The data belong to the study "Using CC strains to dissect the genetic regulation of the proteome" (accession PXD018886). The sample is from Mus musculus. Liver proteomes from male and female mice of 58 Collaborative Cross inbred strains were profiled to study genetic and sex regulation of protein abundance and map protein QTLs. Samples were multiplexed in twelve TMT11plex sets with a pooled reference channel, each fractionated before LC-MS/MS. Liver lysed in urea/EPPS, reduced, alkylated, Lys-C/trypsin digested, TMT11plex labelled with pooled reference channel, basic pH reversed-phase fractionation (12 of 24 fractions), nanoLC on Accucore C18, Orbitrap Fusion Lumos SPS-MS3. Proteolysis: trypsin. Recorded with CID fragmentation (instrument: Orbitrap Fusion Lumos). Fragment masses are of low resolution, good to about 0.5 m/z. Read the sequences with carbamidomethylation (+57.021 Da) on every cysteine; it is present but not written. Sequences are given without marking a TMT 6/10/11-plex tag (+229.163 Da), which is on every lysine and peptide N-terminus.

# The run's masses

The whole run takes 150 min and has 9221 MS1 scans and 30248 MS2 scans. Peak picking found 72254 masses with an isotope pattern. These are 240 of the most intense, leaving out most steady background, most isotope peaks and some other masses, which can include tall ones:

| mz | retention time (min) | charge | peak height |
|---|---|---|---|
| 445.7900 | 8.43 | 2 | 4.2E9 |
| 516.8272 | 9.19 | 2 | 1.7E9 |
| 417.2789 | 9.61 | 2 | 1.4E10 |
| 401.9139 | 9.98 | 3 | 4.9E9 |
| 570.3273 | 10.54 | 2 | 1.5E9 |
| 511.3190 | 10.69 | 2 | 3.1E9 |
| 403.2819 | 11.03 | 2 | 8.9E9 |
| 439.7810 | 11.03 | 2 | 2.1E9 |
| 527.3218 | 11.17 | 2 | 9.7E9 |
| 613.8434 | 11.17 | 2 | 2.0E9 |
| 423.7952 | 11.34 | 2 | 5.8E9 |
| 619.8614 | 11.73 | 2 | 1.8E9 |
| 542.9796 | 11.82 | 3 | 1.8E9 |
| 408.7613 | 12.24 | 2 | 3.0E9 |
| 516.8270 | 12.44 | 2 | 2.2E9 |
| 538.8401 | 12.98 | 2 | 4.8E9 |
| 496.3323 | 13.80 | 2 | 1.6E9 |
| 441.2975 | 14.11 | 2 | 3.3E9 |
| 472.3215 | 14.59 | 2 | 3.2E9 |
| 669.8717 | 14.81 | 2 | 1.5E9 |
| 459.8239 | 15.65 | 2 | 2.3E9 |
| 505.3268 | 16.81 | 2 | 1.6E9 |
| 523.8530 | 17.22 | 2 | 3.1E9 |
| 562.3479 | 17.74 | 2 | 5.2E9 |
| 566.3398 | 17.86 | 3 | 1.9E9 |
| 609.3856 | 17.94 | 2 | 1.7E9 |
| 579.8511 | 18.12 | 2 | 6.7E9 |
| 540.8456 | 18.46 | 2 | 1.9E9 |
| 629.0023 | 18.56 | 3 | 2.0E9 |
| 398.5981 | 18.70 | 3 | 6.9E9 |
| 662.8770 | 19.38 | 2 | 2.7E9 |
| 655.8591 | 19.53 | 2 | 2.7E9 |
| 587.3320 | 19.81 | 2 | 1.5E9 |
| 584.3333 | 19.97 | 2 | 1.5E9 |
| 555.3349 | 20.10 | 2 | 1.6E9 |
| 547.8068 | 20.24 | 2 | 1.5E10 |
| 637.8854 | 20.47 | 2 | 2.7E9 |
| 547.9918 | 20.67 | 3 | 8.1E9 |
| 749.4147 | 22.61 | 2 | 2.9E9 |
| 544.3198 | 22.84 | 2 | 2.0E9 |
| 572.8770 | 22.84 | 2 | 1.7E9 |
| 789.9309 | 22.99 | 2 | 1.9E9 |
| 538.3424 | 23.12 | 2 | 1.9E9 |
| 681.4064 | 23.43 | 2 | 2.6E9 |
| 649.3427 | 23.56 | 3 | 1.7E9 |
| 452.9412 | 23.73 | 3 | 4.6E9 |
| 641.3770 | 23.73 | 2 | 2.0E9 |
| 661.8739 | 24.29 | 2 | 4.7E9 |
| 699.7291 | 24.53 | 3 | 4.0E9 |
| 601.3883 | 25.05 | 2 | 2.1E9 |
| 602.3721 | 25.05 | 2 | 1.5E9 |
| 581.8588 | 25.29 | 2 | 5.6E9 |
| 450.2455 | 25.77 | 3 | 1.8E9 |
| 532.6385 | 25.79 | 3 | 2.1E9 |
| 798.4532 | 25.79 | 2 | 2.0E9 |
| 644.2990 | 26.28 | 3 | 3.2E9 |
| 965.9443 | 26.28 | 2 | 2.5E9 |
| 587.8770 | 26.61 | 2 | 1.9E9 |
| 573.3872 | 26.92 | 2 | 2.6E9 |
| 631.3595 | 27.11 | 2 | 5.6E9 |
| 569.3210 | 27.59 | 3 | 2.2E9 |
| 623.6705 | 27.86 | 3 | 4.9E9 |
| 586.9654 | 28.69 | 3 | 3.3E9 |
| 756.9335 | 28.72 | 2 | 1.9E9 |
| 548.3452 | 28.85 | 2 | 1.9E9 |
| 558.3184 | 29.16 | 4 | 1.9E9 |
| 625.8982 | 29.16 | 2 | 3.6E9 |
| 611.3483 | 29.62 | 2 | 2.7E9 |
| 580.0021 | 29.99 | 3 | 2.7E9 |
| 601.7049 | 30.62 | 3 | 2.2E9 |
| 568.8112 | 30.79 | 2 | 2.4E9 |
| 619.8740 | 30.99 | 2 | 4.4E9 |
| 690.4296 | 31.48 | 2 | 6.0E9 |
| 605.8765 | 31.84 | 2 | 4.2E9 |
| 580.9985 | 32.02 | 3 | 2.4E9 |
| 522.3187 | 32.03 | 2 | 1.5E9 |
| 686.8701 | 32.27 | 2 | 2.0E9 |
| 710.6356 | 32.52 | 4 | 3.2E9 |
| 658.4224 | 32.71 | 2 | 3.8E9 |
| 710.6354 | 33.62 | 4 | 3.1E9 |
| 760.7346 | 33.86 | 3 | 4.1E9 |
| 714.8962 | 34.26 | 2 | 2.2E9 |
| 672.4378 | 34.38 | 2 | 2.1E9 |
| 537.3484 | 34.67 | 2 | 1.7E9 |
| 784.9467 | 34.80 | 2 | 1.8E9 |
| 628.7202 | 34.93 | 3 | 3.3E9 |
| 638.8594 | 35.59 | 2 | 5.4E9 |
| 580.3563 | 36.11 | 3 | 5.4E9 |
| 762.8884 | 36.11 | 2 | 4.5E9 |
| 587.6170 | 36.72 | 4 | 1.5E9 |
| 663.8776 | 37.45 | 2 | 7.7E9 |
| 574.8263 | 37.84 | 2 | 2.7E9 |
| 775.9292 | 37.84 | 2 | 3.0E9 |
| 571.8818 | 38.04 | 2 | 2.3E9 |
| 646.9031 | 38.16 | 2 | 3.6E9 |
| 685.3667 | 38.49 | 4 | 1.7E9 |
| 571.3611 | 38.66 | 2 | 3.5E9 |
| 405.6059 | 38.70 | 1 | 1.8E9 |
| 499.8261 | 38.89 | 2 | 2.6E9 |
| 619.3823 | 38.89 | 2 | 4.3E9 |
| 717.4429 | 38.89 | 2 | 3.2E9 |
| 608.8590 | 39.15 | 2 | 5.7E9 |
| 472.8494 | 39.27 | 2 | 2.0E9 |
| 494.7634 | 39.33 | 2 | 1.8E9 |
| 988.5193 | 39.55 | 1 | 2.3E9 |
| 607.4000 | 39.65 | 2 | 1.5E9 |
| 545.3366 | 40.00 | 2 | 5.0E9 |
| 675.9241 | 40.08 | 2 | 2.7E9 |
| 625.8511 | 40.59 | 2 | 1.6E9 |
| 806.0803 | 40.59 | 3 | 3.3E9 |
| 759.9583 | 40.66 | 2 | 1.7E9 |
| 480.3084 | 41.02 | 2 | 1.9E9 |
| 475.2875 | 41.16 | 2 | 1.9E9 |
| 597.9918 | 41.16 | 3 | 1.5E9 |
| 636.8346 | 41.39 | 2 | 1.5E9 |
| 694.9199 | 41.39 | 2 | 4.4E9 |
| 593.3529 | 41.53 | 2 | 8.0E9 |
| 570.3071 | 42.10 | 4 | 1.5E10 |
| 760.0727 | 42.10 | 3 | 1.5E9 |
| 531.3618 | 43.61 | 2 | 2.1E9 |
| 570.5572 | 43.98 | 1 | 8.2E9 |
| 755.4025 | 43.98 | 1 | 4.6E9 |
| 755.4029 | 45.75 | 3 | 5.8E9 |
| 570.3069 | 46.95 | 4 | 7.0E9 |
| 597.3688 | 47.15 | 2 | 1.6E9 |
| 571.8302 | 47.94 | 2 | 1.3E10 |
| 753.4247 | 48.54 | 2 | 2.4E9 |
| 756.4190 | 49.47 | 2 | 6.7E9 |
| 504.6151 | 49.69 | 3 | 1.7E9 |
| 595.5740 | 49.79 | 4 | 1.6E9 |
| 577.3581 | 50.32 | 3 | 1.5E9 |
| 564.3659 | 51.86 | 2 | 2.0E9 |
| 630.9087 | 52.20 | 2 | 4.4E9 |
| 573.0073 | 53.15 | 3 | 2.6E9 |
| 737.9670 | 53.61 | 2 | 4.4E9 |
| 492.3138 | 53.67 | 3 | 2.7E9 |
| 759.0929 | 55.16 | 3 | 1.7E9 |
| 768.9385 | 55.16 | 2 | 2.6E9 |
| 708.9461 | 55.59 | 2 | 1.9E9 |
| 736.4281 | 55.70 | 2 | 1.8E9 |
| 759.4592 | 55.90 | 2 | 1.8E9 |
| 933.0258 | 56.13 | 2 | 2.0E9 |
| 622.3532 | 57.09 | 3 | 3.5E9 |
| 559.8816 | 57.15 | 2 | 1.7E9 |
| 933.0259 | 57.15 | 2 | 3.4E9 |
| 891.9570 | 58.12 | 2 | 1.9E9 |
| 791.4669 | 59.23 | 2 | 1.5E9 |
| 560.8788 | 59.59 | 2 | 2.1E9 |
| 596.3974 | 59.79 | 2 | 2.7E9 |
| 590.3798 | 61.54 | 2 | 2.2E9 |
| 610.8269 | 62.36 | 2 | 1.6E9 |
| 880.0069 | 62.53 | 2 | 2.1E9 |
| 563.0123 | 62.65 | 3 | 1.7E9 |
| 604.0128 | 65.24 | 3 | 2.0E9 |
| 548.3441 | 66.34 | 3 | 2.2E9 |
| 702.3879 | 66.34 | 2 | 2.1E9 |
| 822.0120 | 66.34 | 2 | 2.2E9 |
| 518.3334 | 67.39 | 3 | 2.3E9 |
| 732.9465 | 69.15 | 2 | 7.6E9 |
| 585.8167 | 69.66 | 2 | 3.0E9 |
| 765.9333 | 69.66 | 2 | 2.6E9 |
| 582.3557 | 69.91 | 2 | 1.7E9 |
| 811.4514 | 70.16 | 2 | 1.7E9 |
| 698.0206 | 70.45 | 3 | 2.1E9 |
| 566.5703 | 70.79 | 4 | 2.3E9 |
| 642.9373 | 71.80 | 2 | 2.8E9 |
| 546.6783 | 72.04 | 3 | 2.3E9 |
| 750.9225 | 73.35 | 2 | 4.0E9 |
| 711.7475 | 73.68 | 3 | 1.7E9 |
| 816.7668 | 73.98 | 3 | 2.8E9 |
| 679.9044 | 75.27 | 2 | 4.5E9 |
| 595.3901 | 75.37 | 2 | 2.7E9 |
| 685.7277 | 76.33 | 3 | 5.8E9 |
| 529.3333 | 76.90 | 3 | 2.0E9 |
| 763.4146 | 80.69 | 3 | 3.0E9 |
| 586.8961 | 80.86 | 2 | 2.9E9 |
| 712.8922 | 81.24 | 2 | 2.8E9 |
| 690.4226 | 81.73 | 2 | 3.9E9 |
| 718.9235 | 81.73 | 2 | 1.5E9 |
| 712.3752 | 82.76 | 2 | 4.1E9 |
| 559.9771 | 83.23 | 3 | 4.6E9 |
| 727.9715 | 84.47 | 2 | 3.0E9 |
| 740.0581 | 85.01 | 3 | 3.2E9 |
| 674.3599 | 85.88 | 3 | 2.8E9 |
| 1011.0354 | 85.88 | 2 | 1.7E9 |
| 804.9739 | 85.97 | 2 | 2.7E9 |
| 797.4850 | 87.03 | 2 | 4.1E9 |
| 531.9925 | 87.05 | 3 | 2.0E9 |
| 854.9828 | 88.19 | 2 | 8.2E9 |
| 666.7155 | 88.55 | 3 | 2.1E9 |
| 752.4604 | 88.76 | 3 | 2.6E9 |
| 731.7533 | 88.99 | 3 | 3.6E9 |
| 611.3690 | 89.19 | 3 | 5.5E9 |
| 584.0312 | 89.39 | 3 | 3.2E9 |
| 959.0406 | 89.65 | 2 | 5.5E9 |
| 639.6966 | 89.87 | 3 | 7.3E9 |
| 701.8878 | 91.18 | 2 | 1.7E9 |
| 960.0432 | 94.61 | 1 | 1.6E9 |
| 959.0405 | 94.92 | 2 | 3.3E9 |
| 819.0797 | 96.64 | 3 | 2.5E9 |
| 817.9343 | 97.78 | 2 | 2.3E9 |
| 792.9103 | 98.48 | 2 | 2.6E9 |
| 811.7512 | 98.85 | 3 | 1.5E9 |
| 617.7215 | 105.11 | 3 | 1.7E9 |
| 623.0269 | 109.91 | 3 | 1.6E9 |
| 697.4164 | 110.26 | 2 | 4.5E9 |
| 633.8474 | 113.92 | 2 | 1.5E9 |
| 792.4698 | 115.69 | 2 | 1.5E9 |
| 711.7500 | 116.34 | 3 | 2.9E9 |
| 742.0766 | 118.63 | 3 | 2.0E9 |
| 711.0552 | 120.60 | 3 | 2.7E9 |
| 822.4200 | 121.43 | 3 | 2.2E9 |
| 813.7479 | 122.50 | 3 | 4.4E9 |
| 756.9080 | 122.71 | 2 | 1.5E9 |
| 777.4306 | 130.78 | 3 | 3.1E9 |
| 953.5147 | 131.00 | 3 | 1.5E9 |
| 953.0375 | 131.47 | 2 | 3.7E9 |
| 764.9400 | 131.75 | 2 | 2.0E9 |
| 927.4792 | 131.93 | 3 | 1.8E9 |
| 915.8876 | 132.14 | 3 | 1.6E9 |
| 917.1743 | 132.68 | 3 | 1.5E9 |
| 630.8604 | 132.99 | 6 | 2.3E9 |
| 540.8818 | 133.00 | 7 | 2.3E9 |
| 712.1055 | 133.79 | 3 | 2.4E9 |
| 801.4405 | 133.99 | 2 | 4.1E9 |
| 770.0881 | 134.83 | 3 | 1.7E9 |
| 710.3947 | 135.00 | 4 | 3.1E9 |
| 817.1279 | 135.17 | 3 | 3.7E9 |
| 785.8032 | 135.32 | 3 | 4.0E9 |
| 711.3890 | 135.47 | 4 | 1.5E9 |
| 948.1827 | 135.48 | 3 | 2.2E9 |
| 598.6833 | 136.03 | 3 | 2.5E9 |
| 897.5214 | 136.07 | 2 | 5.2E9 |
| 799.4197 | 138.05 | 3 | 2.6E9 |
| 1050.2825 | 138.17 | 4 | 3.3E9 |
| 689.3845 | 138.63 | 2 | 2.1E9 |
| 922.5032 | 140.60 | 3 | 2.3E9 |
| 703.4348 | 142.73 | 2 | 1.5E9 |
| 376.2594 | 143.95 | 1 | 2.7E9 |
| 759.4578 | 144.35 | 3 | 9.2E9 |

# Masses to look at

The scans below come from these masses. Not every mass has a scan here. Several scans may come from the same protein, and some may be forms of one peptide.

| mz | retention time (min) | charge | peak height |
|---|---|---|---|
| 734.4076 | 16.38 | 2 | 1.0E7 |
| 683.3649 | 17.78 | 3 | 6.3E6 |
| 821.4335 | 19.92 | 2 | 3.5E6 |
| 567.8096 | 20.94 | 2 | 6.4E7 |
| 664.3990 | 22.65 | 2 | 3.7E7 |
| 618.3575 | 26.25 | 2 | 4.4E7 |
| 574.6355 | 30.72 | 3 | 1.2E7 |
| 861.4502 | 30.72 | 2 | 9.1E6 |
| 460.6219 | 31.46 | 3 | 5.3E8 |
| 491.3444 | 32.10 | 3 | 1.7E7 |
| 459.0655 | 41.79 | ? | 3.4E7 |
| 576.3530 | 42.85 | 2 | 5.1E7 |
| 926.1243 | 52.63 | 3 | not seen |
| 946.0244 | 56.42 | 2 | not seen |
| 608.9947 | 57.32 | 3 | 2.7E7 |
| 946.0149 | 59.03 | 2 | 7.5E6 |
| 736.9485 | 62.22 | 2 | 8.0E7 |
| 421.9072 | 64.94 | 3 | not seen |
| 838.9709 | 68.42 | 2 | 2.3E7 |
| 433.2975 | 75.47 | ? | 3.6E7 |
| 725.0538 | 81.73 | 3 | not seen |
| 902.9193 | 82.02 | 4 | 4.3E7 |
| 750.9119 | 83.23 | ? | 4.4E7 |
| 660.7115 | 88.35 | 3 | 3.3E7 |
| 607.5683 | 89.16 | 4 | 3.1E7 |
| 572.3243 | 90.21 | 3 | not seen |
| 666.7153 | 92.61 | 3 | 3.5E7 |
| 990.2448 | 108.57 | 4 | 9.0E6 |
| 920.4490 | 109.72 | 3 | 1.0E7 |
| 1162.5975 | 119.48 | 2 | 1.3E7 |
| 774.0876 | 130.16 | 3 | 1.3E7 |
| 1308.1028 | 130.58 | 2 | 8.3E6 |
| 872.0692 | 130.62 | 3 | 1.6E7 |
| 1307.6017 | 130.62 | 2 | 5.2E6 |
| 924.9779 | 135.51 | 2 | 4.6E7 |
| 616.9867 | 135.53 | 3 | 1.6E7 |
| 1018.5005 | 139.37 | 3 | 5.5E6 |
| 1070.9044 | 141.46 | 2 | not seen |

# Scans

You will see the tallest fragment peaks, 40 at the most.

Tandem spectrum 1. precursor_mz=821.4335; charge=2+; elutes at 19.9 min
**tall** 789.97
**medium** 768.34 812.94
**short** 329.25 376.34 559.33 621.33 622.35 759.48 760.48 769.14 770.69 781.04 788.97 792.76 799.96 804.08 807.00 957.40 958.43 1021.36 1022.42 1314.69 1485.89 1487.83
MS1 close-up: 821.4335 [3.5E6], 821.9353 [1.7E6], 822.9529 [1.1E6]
Proposed peptide: VTETVM[+15.9949]N[+0.9840]GGMK
ID confidence: moderate
Annotated peaks:
  376.34 y1
  621.33 y4
  329.25 b1
  559.33 b3
  759.48 b5
  622.35 y4 isotope

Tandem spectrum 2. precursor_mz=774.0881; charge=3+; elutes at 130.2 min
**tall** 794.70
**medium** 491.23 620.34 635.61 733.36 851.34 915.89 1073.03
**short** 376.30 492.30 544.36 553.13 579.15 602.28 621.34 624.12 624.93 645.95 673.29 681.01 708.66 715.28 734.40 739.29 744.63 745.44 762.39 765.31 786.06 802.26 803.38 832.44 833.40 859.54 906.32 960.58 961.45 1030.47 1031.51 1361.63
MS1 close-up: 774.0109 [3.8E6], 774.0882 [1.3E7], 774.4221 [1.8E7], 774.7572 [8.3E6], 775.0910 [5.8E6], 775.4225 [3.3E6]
Proposed peptide: ASTLAELDGCLQVLEDK
ID confidence: very strong
Annotated peaks:
  376.30 y1
  491.23 y2
  620.34 y3
  733.36 y4
  832.44 y5
  960.58 y6
  645.95 y9²⁺
  673.29 b5
  802.26 b6
  1030.47 b8
  544.36 b9²⁺
  681.01 b11²⁺
  794.70 b13²⁺
  851.34 b14²⁺
  915.89 b15²⁺
  715.28 y4-H2O
  492.30 y2 isotope
  621.34 y3 isotope
  734.40 y4 isotope
  803.38 b6 isotope

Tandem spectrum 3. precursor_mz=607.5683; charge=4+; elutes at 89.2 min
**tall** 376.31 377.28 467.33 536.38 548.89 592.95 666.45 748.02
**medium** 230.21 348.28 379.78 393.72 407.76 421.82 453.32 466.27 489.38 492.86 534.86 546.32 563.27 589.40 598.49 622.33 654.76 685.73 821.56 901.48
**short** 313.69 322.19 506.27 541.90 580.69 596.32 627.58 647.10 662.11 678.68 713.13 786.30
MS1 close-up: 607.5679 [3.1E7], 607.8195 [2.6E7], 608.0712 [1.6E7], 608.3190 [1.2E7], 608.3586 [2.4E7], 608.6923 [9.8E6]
Proposed peptide: VHCCFYFISPFGHGLK
ID confidence: very strong
Annotated peaks:
  376.31 y1
  489.38 y2
  546.32 y3
  492.86 y7²⁺
  536.38 y8²⁺
  592.95 y9²⁺
  666.45 y10²⁺
  748.02 y11²⁺
  821.56 y12²⁺
  901.48 y13²⁺
  654.76 y14³⁺
  466.27 b2
  313.69 b3²⁺
  786.30 b4
  393.72 b4²⁺
  467.33 b5²⁺
  548.89 b6²⁺
  622.33 b7²⁺
  647.10 b14³⁺

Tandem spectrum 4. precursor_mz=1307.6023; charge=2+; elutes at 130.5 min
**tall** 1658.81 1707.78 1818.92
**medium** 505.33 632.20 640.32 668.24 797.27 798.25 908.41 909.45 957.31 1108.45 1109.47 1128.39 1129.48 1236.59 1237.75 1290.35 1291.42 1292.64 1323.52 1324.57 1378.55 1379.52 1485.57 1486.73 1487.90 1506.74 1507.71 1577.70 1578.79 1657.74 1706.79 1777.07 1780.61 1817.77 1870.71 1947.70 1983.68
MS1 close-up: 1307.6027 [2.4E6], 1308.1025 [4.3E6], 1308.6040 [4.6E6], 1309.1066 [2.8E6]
Proposed peptide: FQYECGNYSGAAEYLYFFR
ID confidence: very strong
Annotated peaks:
  632.20 y4
  908.41 y6
  1108.45 y8
  1236.59 y10
  1323.52 y11
  1486.73 y12
  1657.74 y14
  1817.77 y15
  505.33 b2
  668.24 b3
  797.27 b4
  957.31 b5
  1128.39 b7
  1291.42 b8
  1378.55 b9
  1506.74 b11
  1577.70 b12
  1706.79 b13
  640.32 a3
  798.25 b4 isotope
  1109.47 y8 isotope
  1578.79 b12 isotope

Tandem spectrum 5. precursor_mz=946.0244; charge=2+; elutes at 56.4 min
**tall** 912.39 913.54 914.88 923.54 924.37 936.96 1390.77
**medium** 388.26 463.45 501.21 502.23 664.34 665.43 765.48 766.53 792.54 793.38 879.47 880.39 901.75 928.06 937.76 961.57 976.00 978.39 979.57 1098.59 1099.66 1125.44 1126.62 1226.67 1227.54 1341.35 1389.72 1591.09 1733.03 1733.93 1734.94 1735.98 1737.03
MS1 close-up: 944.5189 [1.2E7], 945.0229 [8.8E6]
Proposed peptide: ASIYQSVFTNSSK via the M+1 peak
ID confidence: strong
Annotated peaks:
  463.45 y2
  765.48 y5
  912.39 y6
  1098.59 y8
  1389.72 y10
  388.26 b2
  501.21 b3
  792.54 b5
  879.47 b6
  978.39 b7
  961.57 b7-NH3
  664.34 y4 or b4
  1226.67 y9 or b9
  766.53 y5 isotope
  1099.66 y8 isotope

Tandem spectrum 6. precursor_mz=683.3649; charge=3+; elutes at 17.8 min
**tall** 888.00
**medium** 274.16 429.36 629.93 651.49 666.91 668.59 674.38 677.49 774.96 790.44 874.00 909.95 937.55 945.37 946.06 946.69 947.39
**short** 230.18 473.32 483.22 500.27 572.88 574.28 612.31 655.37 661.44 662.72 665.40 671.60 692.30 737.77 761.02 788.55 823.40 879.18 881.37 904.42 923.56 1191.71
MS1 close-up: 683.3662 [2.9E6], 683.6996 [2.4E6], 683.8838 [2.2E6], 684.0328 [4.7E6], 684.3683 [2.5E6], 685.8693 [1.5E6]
Proposed peptide: GWTSENTGEKPEVR
ID confidence: very strong
Annotated peaks:
  274.16 y2
  500.27 y4
  429.36 y5²⁺
  572.88 y8²⁺
  629.93 y9²⁺
  737.77 y11²⁺
  788.55 y12²⁺
  881.37 y13²⁺
  473.32 b2
  574.28 b3
  661.44 b4
  790.44 b5
  904.42 b6
  1191.71 b9
  774.96 b10²⁺
  823.40 b11²⁺
  888.00 b12²⁺
  937.55 b13²⁺
  483.22 y4-NH3
  879.18 b12-H2O²⁺
  677.49 prec-H2O³⁺

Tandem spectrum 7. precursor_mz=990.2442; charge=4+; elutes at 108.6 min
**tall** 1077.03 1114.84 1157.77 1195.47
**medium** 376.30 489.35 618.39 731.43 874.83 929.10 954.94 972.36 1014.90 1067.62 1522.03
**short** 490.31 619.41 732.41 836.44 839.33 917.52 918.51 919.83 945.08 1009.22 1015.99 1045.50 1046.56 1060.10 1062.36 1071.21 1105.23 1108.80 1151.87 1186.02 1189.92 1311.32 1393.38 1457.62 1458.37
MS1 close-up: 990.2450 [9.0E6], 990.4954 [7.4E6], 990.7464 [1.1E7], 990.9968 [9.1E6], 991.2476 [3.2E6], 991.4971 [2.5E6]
Proposed peptide: QLPVAHRPSVFQSPDDDEEEDYEQWLEIK
ID confidence: strong
Annotated peaks:
  376.30 y1
  489.35 y2
  618.39 y3
  731.43 y4
  917.52 y5
  1045.50 y6
  945.08 b15²⁺
  1060.10 b17²⁺
  1311.32 b21²⁺
  874.83 b21³⁺
  929.10 b22³⁺
  1457.62 b23²⁺
  1014.90 b24³⁺
  490.31 y2 isotope
  619.41 y3 isotope
  732.41 y4 isotope
  918.51 y5 isotope
  1046.56 y6 isotope

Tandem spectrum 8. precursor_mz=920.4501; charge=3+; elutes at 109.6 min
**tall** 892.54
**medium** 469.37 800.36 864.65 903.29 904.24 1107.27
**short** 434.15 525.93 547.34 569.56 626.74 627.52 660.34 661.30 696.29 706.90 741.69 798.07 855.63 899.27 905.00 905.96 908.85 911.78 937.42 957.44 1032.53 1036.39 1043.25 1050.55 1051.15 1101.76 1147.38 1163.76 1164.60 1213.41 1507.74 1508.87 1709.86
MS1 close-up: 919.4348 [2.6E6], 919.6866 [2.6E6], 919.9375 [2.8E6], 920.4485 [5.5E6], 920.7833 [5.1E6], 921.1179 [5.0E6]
Proposed peptide: EQLAEHLSDCSLDEGWLLVCR
ID confidence: very strong
Annotated peaks:
  434.15 y3
  547.34 y4
  660.34 y5
  1032.53 y8
  1147.38 y9
  1507.74 y12
  911.78 y15²⁺
  800.36 b5
  937.42 b6
  469.37 b6²⁺
  1050.55 b7
  525.93 b7²⁺
  569.56 b8²⁺
  626.74 b9²⁺
  706.90 b10²⁺
  864.65 b13²⁺
  957.44 b15²⁺
  1107.27 b17²⁺
  1163.76 b18²⁺
  1213.41 b19²⁺
  798.07 b12-H2O²⁺
  741.69 b11-H2O²⁺ or b11-NH3²⁺
  1508.87 y12 isotope

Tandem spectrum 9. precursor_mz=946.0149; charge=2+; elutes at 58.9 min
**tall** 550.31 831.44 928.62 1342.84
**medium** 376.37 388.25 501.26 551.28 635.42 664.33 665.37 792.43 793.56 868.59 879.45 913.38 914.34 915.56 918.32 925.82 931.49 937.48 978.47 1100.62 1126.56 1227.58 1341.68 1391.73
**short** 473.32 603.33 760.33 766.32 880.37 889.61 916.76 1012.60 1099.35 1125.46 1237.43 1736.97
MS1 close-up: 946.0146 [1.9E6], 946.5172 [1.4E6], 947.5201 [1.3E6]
Proposed peptide: ASIYQSVFTN[+0.9840]SSK
ID confidence: very strong
Annotated peaks:
  376.37 y1
  550.31 y3
  665.37 y4
  766.32 y5
  913.38 y6
  1012.60 y7
  1227.58 y9
  388.25 b2
  501.26 b3
  664.33 b4
  792.43 b5
  879.45 b6
  978.47 b7
  1125.46 b8
  1341.68 b10
  473.32 a3
  937.48 prec-H2O²⁺
  551.28 y3 isotope
  880.37 b6 isotope

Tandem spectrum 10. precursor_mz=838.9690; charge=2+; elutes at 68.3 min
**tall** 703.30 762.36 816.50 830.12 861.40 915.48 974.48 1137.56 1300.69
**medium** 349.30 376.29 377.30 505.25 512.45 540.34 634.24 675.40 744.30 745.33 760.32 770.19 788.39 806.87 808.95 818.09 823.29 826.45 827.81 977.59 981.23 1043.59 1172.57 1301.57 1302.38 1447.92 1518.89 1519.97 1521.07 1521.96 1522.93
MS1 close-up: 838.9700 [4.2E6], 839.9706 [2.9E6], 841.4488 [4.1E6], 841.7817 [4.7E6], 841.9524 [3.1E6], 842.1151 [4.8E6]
Proposed peptide: FYYIVQEEK
ID confidence: very strong
Annotated peaks:
  376.29 y1
  505.25 y2
  634.24 y3
  762.36 y4
  861.40 y5
  974.48 y6
  1137.56 y7
  1300.69 y8
  540.34 b2
  703.30 b3
  816.50 b4
  915.48 b5
  1043.59 b6
  1172.57 b7
  744.30 y4-H2O
  349.30 a1
  675.40 a3
  788.39 a4
  830.12 prec-H2O²⁺

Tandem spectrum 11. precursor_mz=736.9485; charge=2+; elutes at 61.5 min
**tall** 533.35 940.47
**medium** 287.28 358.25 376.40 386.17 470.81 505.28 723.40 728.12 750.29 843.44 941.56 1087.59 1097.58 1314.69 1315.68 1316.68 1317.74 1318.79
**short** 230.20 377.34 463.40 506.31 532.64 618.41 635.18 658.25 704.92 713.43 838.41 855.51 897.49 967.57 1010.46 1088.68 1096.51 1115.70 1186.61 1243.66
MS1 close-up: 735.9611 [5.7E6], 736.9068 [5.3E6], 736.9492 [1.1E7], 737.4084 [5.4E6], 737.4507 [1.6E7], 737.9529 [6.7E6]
Proposed peptide: GVFPPQLEK
ID confidence: very strong
Annotated peaks:
  376.40 y1
  618.41 y3
  843.44 y5
  940.47 y6
  470.81 y6²⁺
  1087.59 y7
  1186.61 y8
  287.28 b1
  386.17 b2
  533.35 b3
  855.51 b6
  1097.58 b8
  838.41 b6-NH3
  358.25 a2 or y1-H2O
  505.28 y2 or a3
  728.12 prec-H2O²⁺
  377.34 y1 isotope
  941.56 y6 isotope
  1088.68 y7 isotope

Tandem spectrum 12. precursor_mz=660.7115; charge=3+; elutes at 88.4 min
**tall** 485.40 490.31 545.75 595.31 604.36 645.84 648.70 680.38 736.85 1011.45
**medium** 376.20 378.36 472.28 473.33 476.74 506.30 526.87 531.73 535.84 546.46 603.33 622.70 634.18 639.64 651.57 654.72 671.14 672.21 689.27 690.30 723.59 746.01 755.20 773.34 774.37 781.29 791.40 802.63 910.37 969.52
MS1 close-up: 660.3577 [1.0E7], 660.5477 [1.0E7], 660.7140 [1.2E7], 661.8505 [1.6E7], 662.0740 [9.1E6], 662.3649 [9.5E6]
Proposed peptide: YIQFETPVT[-18.0106]SINK
ID confidence: weak
Other possibilities: YIQFETPVTS[-18.0106]INK (very weak)
Too few site-determining ions to place the modification firmly.
Annotated peaks for the leading candidate:
  376.20 y1
  490.31 y2
  603.33 y3
  773.34 y5
  969.52 y7
  485.40 y7²⁺
  535.84 y8²⁺
  634.18 b3
  781.29 b4
  910.37 b5
  1011.45 b6
  604.36 b8²⁺
  645.84 b9²⁺
  689.27 b10²⁺
  746.01 b11²⁺
  472.28 y2-H2O
  526.87 y8-H2O²⁺
  545.75 b7-H2O²⁺
  595.31 b8-H2O²⁺
  680.38 b10-H2O²⁺
  736.85 b11-H2O²⁺
  506.30 b2 or b6²⁺
  654.72 prec-H2O³⁺

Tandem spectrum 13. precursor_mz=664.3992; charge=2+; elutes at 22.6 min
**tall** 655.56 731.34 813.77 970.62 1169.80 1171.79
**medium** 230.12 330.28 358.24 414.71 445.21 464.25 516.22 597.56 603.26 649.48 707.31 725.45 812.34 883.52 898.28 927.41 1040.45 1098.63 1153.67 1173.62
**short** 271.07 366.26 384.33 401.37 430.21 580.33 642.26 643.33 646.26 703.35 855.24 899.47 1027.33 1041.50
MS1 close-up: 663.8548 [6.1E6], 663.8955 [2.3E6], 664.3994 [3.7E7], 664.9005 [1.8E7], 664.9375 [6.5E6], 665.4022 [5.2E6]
Proposed peptide: QSASGAPVLLR
ID confidence: very strong
Annotated peaks:
  401.37 y3
  597.56 y5
  725.45 y7
  812.34 y8
  883.52 y9
  970.62 y10
  358.24 b1
  445.21 b2
  516.22 b3
  603.26 b4
  731.34 b6
  927.41 b8
  1040.45 b9
  1153.67 b10
  271.07 y2-NH3
  580.33 y5-NH3
  642.26 b5-H2O
  330.28 a1
  703.35 a6
  655.56 prec-H2O²⁺
  1041.50 b9 isotope

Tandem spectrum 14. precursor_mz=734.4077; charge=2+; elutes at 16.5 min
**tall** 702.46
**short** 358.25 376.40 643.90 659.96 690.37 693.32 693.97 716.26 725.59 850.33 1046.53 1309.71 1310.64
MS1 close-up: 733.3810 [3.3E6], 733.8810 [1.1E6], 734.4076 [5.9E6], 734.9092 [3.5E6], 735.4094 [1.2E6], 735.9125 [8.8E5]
Proposed peptide: QM[+15.9949]ICGSGLK
ID confidence: strong
Annotated peaks:
  725.59 prec-H2O²⁺

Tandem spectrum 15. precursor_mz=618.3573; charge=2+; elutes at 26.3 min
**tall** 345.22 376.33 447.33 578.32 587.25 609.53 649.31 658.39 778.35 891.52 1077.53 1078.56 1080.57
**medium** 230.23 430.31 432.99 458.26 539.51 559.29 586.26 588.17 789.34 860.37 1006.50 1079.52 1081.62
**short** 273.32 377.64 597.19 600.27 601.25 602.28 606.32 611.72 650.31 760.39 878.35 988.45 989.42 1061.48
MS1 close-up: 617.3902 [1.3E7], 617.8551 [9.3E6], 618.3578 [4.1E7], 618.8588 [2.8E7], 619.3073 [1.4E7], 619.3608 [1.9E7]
Proposed peptide: DLEAMAK
ID confidence: very strong
Annotated peaks:
  376.33 y1
  447.33 y2
  578.32 y3
  649.31 y4
  778.35 y5
  891.52 y6
  345.22 b1
  458.26 b2
  587.25 b3
  658.39 b4
  789.34 b5
  860.37 b6
  760.39 y5-H2O
  559.29 a3
  430.31 a2 or y2-NH3
  609.53 prec-H2O²⁺
  588.17 b3 isotope
  650.31 y4 isotope

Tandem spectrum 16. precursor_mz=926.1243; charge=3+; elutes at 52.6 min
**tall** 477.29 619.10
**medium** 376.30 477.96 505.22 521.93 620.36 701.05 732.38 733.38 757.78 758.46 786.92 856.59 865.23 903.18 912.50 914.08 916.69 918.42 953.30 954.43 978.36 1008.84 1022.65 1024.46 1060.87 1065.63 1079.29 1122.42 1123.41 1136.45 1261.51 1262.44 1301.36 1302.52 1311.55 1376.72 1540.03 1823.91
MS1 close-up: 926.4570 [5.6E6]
Proposed peptide: RYTMGDAPDYDQSQWLNEK via the M+1 peak
ID confidence: very strong
Annotated peaks:
  376.30 y1
  505.22 y2
  619.10 y3
  732.38 y4
  918.42 y5
  1261.51 y8
  1376.72 y9
  953.30 b6
  477.29 b6²⁺
  1024.46 b7
  757.78 b11²⁺
  865.23 b13²⁺
  1022.65 b15²⁺
  1079.29 b16²⁺
  1136.45 b17²⁺
  733.38 y4 isotope
  954.43 b6 isotope
  1262.44 y8 isotope

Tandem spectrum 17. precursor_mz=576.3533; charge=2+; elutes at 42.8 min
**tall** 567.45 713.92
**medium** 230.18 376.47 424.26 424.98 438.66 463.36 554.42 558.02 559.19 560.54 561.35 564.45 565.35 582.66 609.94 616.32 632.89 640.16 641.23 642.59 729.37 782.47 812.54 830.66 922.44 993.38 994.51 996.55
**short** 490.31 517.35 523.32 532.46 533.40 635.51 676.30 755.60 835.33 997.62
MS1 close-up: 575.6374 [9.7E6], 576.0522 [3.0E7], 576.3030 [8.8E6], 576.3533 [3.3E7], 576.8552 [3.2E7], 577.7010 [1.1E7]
Proposed peptide: SSIVLTFR
ID confidence: very strong
Annotated peaks:
  635.51 y5
  835.33 y7
  517.35 b3
  616.32 b4
  729.37 b5
  830.66 b6
  812.54 b6-H2O
  376.47 a2
  567.45 prec-H2O²⁺

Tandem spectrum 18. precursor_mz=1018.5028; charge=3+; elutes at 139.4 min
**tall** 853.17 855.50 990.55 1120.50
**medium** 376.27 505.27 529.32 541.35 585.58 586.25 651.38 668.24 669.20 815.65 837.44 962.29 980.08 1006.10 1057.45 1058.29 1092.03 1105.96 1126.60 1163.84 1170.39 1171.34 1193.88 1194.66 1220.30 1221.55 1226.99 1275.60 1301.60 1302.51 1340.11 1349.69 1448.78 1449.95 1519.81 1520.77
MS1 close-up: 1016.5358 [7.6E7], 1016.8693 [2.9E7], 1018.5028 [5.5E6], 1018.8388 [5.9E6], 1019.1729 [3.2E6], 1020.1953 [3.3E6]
Proposed peptide: QDSLQQGALMFANAEEEFFYEK
ID confidence: very strong
Annotated peaks:
  376.27 y1
  505.27 y2
  668.24 y3
  815.65 y4
  962.29 y5
  1349.69 y8
  1057.45 b8
  529.32 b8²⁺
  1170.39 b9
  1301.60 b10
  1448.78 b11
  1519.81 b12
  853.17 b14²⁺
  1120.50 b18²⁺
  1193.88 b19²⁺
  651.38 y3-NH3 or b10²⁺
  669.20 y3 isotope
  1302.51 b10 isotope
  1449.95 b11 isotope

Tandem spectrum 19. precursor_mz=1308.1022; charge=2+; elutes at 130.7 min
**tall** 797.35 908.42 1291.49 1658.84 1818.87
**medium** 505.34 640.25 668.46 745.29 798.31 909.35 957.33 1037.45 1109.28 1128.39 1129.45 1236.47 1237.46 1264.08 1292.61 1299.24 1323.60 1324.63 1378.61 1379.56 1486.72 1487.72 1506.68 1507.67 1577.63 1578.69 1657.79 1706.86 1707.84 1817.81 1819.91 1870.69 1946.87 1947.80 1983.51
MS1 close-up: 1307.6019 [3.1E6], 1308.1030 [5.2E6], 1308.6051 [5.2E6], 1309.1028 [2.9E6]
Proposed peptide: FQYECGNYSGAAEYLYFFR via the M+1 peak
ID confidence: very strong
Annotated peaks:
  745.29 y5
  908.42 y6
  1037.45 y7
  1236.47 y10
  1323.60 y11
  1486.72 y12
  1657.79 y14
  1817.81 y15
  1946.87 y16
  505.34 b2
  668.46 b3
  797.35 b4
  957.33 b5
  1128.39 b7
  1291.49 b8
  1378.61 b9
  1506.68 b11
  1577.63 b12
  1706.86 b13
  640.25 a3
  798.31 b4 isotope
  909.35 y6 isotope
  1237.46 y10 isotope
  1292.61 b8 isotope
  1507.67 b11 isotope

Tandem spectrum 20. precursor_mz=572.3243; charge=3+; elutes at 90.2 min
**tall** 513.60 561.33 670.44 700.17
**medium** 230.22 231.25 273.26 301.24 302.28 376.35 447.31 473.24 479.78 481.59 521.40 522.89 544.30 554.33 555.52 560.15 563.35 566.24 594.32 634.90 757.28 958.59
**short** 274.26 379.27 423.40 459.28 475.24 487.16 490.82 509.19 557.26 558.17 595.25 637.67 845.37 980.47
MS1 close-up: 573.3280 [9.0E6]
Proposed peptide: CQIDVLYFAK
ID confidence: strong
Annotated peaks:
  376.35 y1
  447.31 y2
  594.32 y3
  757.28 y4
  379.27 y4²⁺
  845.37 b5
  423.40 b5²⁺
  958.59 b6
  479.78 b6²⁺
  561.33 b7²⁺
  634.90 b8²⁺
  670.44 b9²⁺
  595.25 y3 isotope

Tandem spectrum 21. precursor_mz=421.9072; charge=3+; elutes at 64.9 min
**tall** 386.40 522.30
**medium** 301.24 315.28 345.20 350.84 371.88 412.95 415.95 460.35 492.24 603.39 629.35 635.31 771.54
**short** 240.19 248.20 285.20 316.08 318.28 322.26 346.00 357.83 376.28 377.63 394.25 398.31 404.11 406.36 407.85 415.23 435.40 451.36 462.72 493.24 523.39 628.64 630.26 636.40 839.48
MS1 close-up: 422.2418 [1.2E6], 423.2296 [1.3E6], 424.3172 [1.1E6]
Proposed peptide: DFHISLFR
ID confidence: very strong
Annotated peaks:
  322.26 y2
  435.40 y3
  522.30 y4
  635.31 y5
  318.28 y5²⁺
  460.35 y7²⁺
  345.20 b1
  492.24 b2
  629.35 b3
  315.28 b3²⁺
  371.88 b4²⁺
  415.23 b5²⁺
  462.72 b6-H2O²⁺
  415.95 prec-H2O³⁺
  493.24 b2 isotope
  523.39 y4 isotope
  630.26 b3 isotope
  636.40 y5 isotope

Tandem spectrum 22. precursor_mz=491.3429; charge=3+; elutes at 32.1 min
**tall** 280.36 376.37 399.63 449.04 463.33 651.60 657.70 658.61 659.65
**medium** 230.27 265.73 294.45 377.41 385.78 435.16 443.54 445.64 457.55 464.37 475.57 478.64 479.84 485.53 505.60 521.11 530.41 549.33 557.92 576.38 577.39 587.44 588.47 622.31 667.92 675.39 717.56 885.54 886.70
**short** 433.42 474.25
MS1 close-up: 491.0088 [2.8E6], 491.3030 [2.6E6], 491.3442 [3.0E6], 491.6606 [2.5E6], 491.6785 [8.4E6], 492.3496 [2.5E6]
Proposed peptide: KPLVLSK
ID confidence: very strong
Annotated peaks:
  376.37 y1
  463.33 y2
  576.38 y3
  675.39 y4
  885.54 y6
  443.54 y6²⁺
  587.44 b1
  294.45 b1²⁺
  399.63 b3²⁺
  449.04 b4²⁺
  505.60 b5²⁺
  549.33 b6²⁺
  385.78 y5-H2O²⁺
  485.53 prec-H2O³⁺
  377.41 y1 isotope
  464.37 y2 isotope
  577.39 y3 isotope
  588.47 b1 isotope
  886.70 y6 isotope

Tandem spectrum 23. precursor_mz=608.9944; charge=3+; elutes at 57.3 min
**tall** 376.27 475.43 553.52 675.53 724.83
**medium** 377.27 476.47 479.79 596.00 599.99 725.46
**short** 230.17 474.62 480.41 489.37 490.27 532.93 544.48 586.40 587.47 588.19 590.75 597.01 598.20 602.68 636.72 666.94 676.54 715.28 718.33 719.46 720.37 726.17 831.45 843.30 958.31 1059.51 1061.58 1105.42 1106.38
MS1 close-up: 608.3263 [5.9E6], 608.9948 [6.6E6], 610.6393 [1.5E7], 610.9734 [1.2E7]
Proposed peptide: DIQEGADM[+15.9949]LMVK via the M+1 peak
ID confidence: strong
Annotated peaks:
  376.27 y1
  475.43 y2
  586.40 b3
  715.28 b4
  843.30 b6
  958.31 b7
  479.79 b7²⁺
  1105.42 b8
  553.52 b8²⁺
  675.53 b10²⁺
  724.83 b11²⁺
  544.48 b8-H2O²⁺
  377.27 y1 isotope
  476.47 y2 isotope

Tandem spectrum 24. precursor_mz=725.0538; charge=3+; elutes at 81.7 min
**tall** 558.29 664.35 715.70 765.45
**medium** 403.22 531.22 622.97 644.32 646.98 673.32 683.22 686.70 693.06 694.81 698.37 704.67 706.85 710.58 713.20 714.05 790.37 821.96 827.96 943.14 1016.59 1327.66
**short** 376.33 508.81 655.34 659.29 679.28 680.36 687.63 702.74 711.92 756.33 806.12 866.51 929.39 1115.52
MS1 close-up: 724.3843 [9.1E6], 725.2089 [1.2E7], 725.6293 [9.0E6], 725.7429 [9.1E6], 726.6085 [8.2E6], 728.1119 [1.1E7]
Proposed peptide: FIADGGPEVETIALQNNR
ID confidence: strong
Annotated peaks:
  403.22 y3
  531.22 y4
  644.32 y5
  929.39 y8
  790.37 b6
  1016.59 b8
  508.81 b8²⁺
  1115.52 b9
  558.29 b9²⁺
  622.97 b10²⁺
  673.32 b11²⁺
  765.45 b13²⁺
  821.96 b14²⁺
  943.14 b16²⁺
  698.37 y6-NH3
  711.92 y13-H2O²⁺
  659.29 b4-NH3
  1327.66 b11-H2O
  664.35 b11-H2O²⁺
  756.33 b13-H2O²⁺

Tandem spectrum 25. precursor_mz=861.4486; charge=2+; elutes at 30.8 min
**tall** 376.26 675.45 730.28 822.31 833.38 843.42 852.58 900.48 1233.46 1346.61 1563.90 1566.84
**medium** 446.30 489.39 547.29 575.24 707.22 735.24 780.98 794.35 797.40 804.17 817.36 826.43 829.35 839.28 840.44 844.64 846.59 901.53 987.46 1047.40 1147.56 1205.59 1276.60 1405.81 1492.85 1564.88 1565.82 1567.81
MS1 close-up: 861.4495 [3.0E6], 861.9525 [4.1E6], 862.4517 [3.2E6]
Proposed peptide: SEECSPQWLK
ID confidence: very strong
Annotated peaks:
  376.26 y1
  489.39 y2
  675.45 y3
  900.48 y5
  987.46 y6
  1147.56 y7
  1276.60 y8
  1405.81 y9
  446.30 b2
  575.24 b3
  735.24 b4
  822.31 b5
  1047.40 b7
  1233.46 b8
  1346.61 b9
  804.17 b5-H2O
  547.29 a3
  707.22 a4
  794.35 a5
  1205.59 a8
  852.58 prec-H2O²⁺
  901.53 y5 isotope

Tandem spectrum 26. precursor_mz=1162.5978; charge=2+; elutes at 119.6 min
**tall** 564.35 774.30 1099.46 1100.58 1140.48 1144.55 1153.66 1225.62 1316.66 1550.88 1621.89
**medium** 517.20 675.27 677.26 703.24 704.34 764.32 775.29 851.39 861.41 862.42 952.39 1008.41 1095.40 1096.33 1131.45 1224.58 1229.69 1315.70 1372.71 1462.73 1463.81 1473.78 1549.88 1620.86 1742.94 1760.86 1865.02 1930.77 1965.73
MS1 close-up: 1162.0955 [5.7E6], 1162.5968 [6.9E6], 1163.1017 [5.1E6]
Proposed peptide: ETGWASFSEFTSSLSTK via the M+1 peak
ID confidence: very strong
Annotated peaks:
  564.35 y3
  677.26 y4
  764.32 y5
  851.39 y6
  952.39 y7
  1099.46 y8
  1315.70 y10
  1462.73 y11
  1549.88 y12
  1620.86 y13
  517.20 b3
  703.24 b4
  774.30 b5
  861.41 b6
  1008.41 b7
  1095.40 b8
  1224.58 b9
  1930.77 b16-NH3
  675.27 a4
  775.29 b5 isotope

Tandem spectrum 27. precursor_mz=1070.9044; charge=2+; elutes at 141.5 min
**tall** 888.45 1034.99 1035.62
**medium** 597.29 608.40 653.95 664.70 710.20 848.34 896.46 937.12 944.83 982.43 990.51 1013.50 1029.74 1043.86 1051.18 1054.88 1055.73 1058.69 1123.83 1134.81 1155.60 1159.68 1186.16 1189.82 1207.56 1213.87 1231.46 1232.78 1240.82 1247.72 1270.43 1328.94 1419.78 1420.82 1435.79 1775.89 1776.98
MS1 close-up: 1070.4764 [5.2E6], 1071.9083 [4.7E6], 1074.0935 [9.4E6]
Proposed peptide: unknown

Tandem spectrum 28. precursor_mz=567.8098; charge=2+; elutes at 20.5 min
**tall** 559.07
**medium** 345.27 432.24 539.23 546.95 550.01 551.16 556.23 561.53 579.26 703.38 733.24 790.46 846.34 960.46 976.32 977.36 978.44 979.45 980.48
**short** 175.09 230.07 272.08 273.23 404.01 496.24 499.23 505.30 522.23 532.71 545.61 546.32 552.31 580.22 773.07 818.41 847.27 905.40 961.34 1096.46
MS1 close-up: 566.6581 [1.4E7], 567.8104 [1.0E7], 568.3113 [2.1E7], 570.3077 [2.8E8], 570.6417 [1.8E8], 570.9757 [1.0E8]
Proposed peptide: DSFPGLNR
ID confidence: very strong
Annotated peaks:
  175.09 y1
  230.07 y4²⁺
  556.23 y5
  703.38 y6
  790.46 y7
  345.27 b1
  432.24 b2
  579.26 b3
  733.24 b5
  846.34 b6
  960.46 b7
  272.08 y2-NH3
  539.23 y5-NH3
  404.01 a2
  551.16 a3
  818.41 a6
  559.07 prec-H2O²⁺
  580.22 b3 isotope
  847.27 b6 isotope
  961.34 b7 isotope

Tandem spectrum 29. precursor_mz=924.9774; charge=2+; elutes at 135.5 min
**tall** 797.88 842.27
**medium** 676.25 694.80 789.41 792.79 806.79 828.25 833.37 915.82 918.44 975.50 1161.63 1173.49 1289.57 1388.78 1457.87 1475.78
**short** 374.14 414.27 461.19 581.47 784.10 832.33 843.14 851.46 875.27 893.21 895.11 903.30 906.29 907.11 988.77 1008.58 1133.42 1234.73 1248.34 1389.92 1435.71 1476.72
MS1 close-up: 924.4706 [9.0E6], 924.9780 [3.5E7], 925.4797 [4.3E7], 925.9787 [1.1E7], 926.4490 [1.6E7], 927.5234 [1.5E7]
Proposed peptide: AIFDLEGWQVSHAF
ID confidence: very strong
Annotated peaks:
  374.14 y3
  461.19 y4
  1173.49 y10
  1435.71 y12
  414.27 b2
  676.25 b4
  789.41 b5
  918.44 b6
  975.50 b7
  1161.63 b8
  1289.57 b9
  1388.78 b10
  1475.78 b11
  806.79 b12²⁺
  842.27 b13²⁺
  1457.87 b11-H2O
  797.88 b12-H2O²⁺
  915.82 prec-H2O²⁺
  1389.92 b10 isotope
  1476.72 b11 isotope

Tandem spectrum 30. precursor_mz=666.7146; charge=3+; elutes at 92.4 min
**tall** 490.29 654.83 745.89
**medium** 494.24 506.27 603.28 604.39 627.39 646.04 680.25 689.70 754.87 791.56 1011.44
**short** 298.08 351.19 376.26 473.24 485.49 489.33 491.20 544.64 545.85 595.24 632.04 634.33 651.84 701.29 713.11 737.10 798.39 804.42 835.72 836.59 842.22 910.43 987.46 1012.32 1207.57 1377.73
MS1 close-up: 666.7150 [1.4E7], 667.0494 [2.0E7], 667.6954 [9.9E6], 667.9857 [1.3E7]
Proposed peptide: YIQFETPVTSINK
ID confidence: very strong
Annotated peaks:
  376.26 y1
  490.29 y2
  603.28 y3
  791.56 y5
  987.46 y7
  494.24 y7²⁺
  544.64 y8²⁺
  634.33 b3
  910.43 b5
  1011.44 b6
  1207.57 b8
  604.39 b8²⁺
  654.83 b9²⁺
  754.87 b11²⁺
  473.24 y2-NH3
  485.49 y7-H2O²⁺
  545.85 b7-H2O²⁺
  595.24 b8-H2O²⁺
  646.04 b9-H2O²⁺
  1377.73 b10-H2O
  689.70 b10-H2O²⁺
  745.89 b11-H2O²⁺
  506.27 b2 or b6²⁺
  491.20 y2 isotope
  1012.32 b6 isotope

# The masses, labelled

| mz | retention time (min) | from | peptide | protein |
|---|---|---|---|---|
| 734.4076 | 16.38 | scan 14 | QM[+15.9949]ICGSGLK | Acat2 |
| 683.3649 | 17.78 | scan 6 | GWTSENTGEKPEVR | RIKEN cDNA 2900026A02 gene (A0A1B0GR85) |
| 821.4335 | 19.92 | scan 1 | VTETVM[+15.9949]N[+0.9840]GGMK (uncertain) | Ppp6r3, if the peptide is right |
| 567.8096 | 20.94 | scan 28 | DSFPGLNR | Fmo3 |
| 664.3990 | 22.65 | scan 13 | QSASGAPVLLR | Ethe1 |
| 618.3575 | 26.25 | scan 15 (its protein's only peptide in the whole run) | DLEAMAK | Surf1 (rests on one peptide) |
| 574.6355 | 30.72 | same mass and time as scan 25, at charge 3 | SEECSPQWLK | RIKEN cDNA 2900026A02 gene (A0A1B0GR85) |
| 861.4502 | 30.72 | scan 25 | SEECSPQWLK | RIKEN cDNA 2900026A02 gene (A0A1B0GR85) |
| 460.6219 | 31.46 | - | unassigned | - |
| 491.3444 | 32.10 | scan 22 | KPLVLSK | Sugp1 |
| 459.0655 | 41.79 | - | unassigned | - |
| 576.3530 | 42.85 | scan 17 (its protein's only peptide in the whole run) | SSIVLTFR | Slc25a44 (rests on one peptide) |
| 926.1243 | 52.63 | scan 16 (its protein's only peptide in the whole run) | RYTMGDAPDYDQSQWLNEK via the M+1 peak | Gstm7 (rests on one peptide) |
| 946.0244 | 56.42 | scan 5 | ASIYQSVFTNSSK via the M+1 peak | Fmo3 |
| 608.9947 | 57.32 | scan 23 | DIQEGADM[+15.9949]LMVK via the M+1 peak | Alad |
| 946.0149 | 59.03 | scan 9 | ASIYQSVFTN[+0.9840]SSK | Fmo3 |
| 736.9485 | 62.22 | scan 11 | GVFPPQLEK | Fmo3 |
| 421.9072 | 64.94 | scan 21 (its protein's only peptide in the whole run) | DFHISLFR | C2 (rests on one peptide) |
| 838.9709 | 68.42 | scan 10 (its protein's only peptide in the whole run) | FYYIVQEEK | Colec10 (rests on one peptide) |
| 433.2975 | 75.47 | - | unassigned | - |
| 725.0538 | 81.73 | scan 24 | FIADGGPEVETIALQNNR | Sugp1 |
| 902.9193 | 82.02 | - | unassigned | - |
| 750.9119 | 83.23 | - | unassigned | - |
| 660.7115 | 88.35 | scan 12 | YIQFETPVT[-18.0106]SINK (only a guess) | Fmo3, if the peptide is right |
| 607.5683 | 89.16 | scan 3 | VHCCFYFISPFGHGLK | Septin2 |
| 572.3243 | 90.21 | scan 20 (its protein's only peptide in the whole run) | CQIDVLYFAK | Mocs2 (rests on one peptide) |
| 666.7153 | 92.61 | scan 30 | YIQFETPVTSINK | Fmo3 |
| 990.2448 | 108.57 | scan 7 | QLPVAHRPSVFQSPDDDEEEDYEQWLEIK | Sugp1 |
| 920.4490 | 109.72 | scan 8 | EQLAEHLSDCSLDEGWLLVCR | Hectd3 |
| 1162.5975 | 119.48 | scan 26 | ETGWASFSEFTSSLSTK via the M+1 peak | Ppp6r3 |
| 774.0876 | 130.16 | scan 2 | ASTLAELDGCLQVLEDK | Gstt3 |
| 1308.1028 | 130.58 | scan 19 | FQYECGNYSGAAEYLYFFR via the M+1 peak | Eif3e |
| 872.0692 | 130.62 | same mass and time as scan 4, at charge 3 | FQYECGNYSGAAEYLYFFR | Eif3e |
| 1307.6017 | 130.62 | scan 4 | FQYECGNYSGAAEYLYFFR | Eif3e |
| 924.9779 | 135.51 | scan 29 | AIFDLEGWQVSHAF | Ttpa |
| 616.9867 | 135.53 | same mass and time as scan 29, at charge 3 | AIFDLEGWQVSHAF | Ttpa |
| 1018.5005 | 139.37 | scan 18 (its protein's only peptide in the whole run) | QDSLQQGALMFANAEEEFFYEK | Bccip (rests on one peptide) |
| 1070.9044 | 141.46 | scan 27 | unassigned | - |

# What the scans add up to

- Scans 5, 9, 11, 28 and 30: 4 peptides of Flavin-containing monooxygenase 3 (Fmo3, P97501). These scans cover residues 52-64, 103-115, 158-165 and 355-363 of its 534 residues. Scan 12 may belong here too.
- Scans 6 and 25: 2 peptides of RIKEN cDNA 2900026A02 gene (2900026A02Rik, A0A1B0GR85). These scans cover residues 485-498 and 1743-1752 of its 1767 residues.
- Scans 7, 22 and 24: 3 peptides of SURP and G-patch domain-containing protein 1 (Sugp1, Q8CH02). These scans cover residues 120-126, 147-175 and 269-286 of its 643 residues.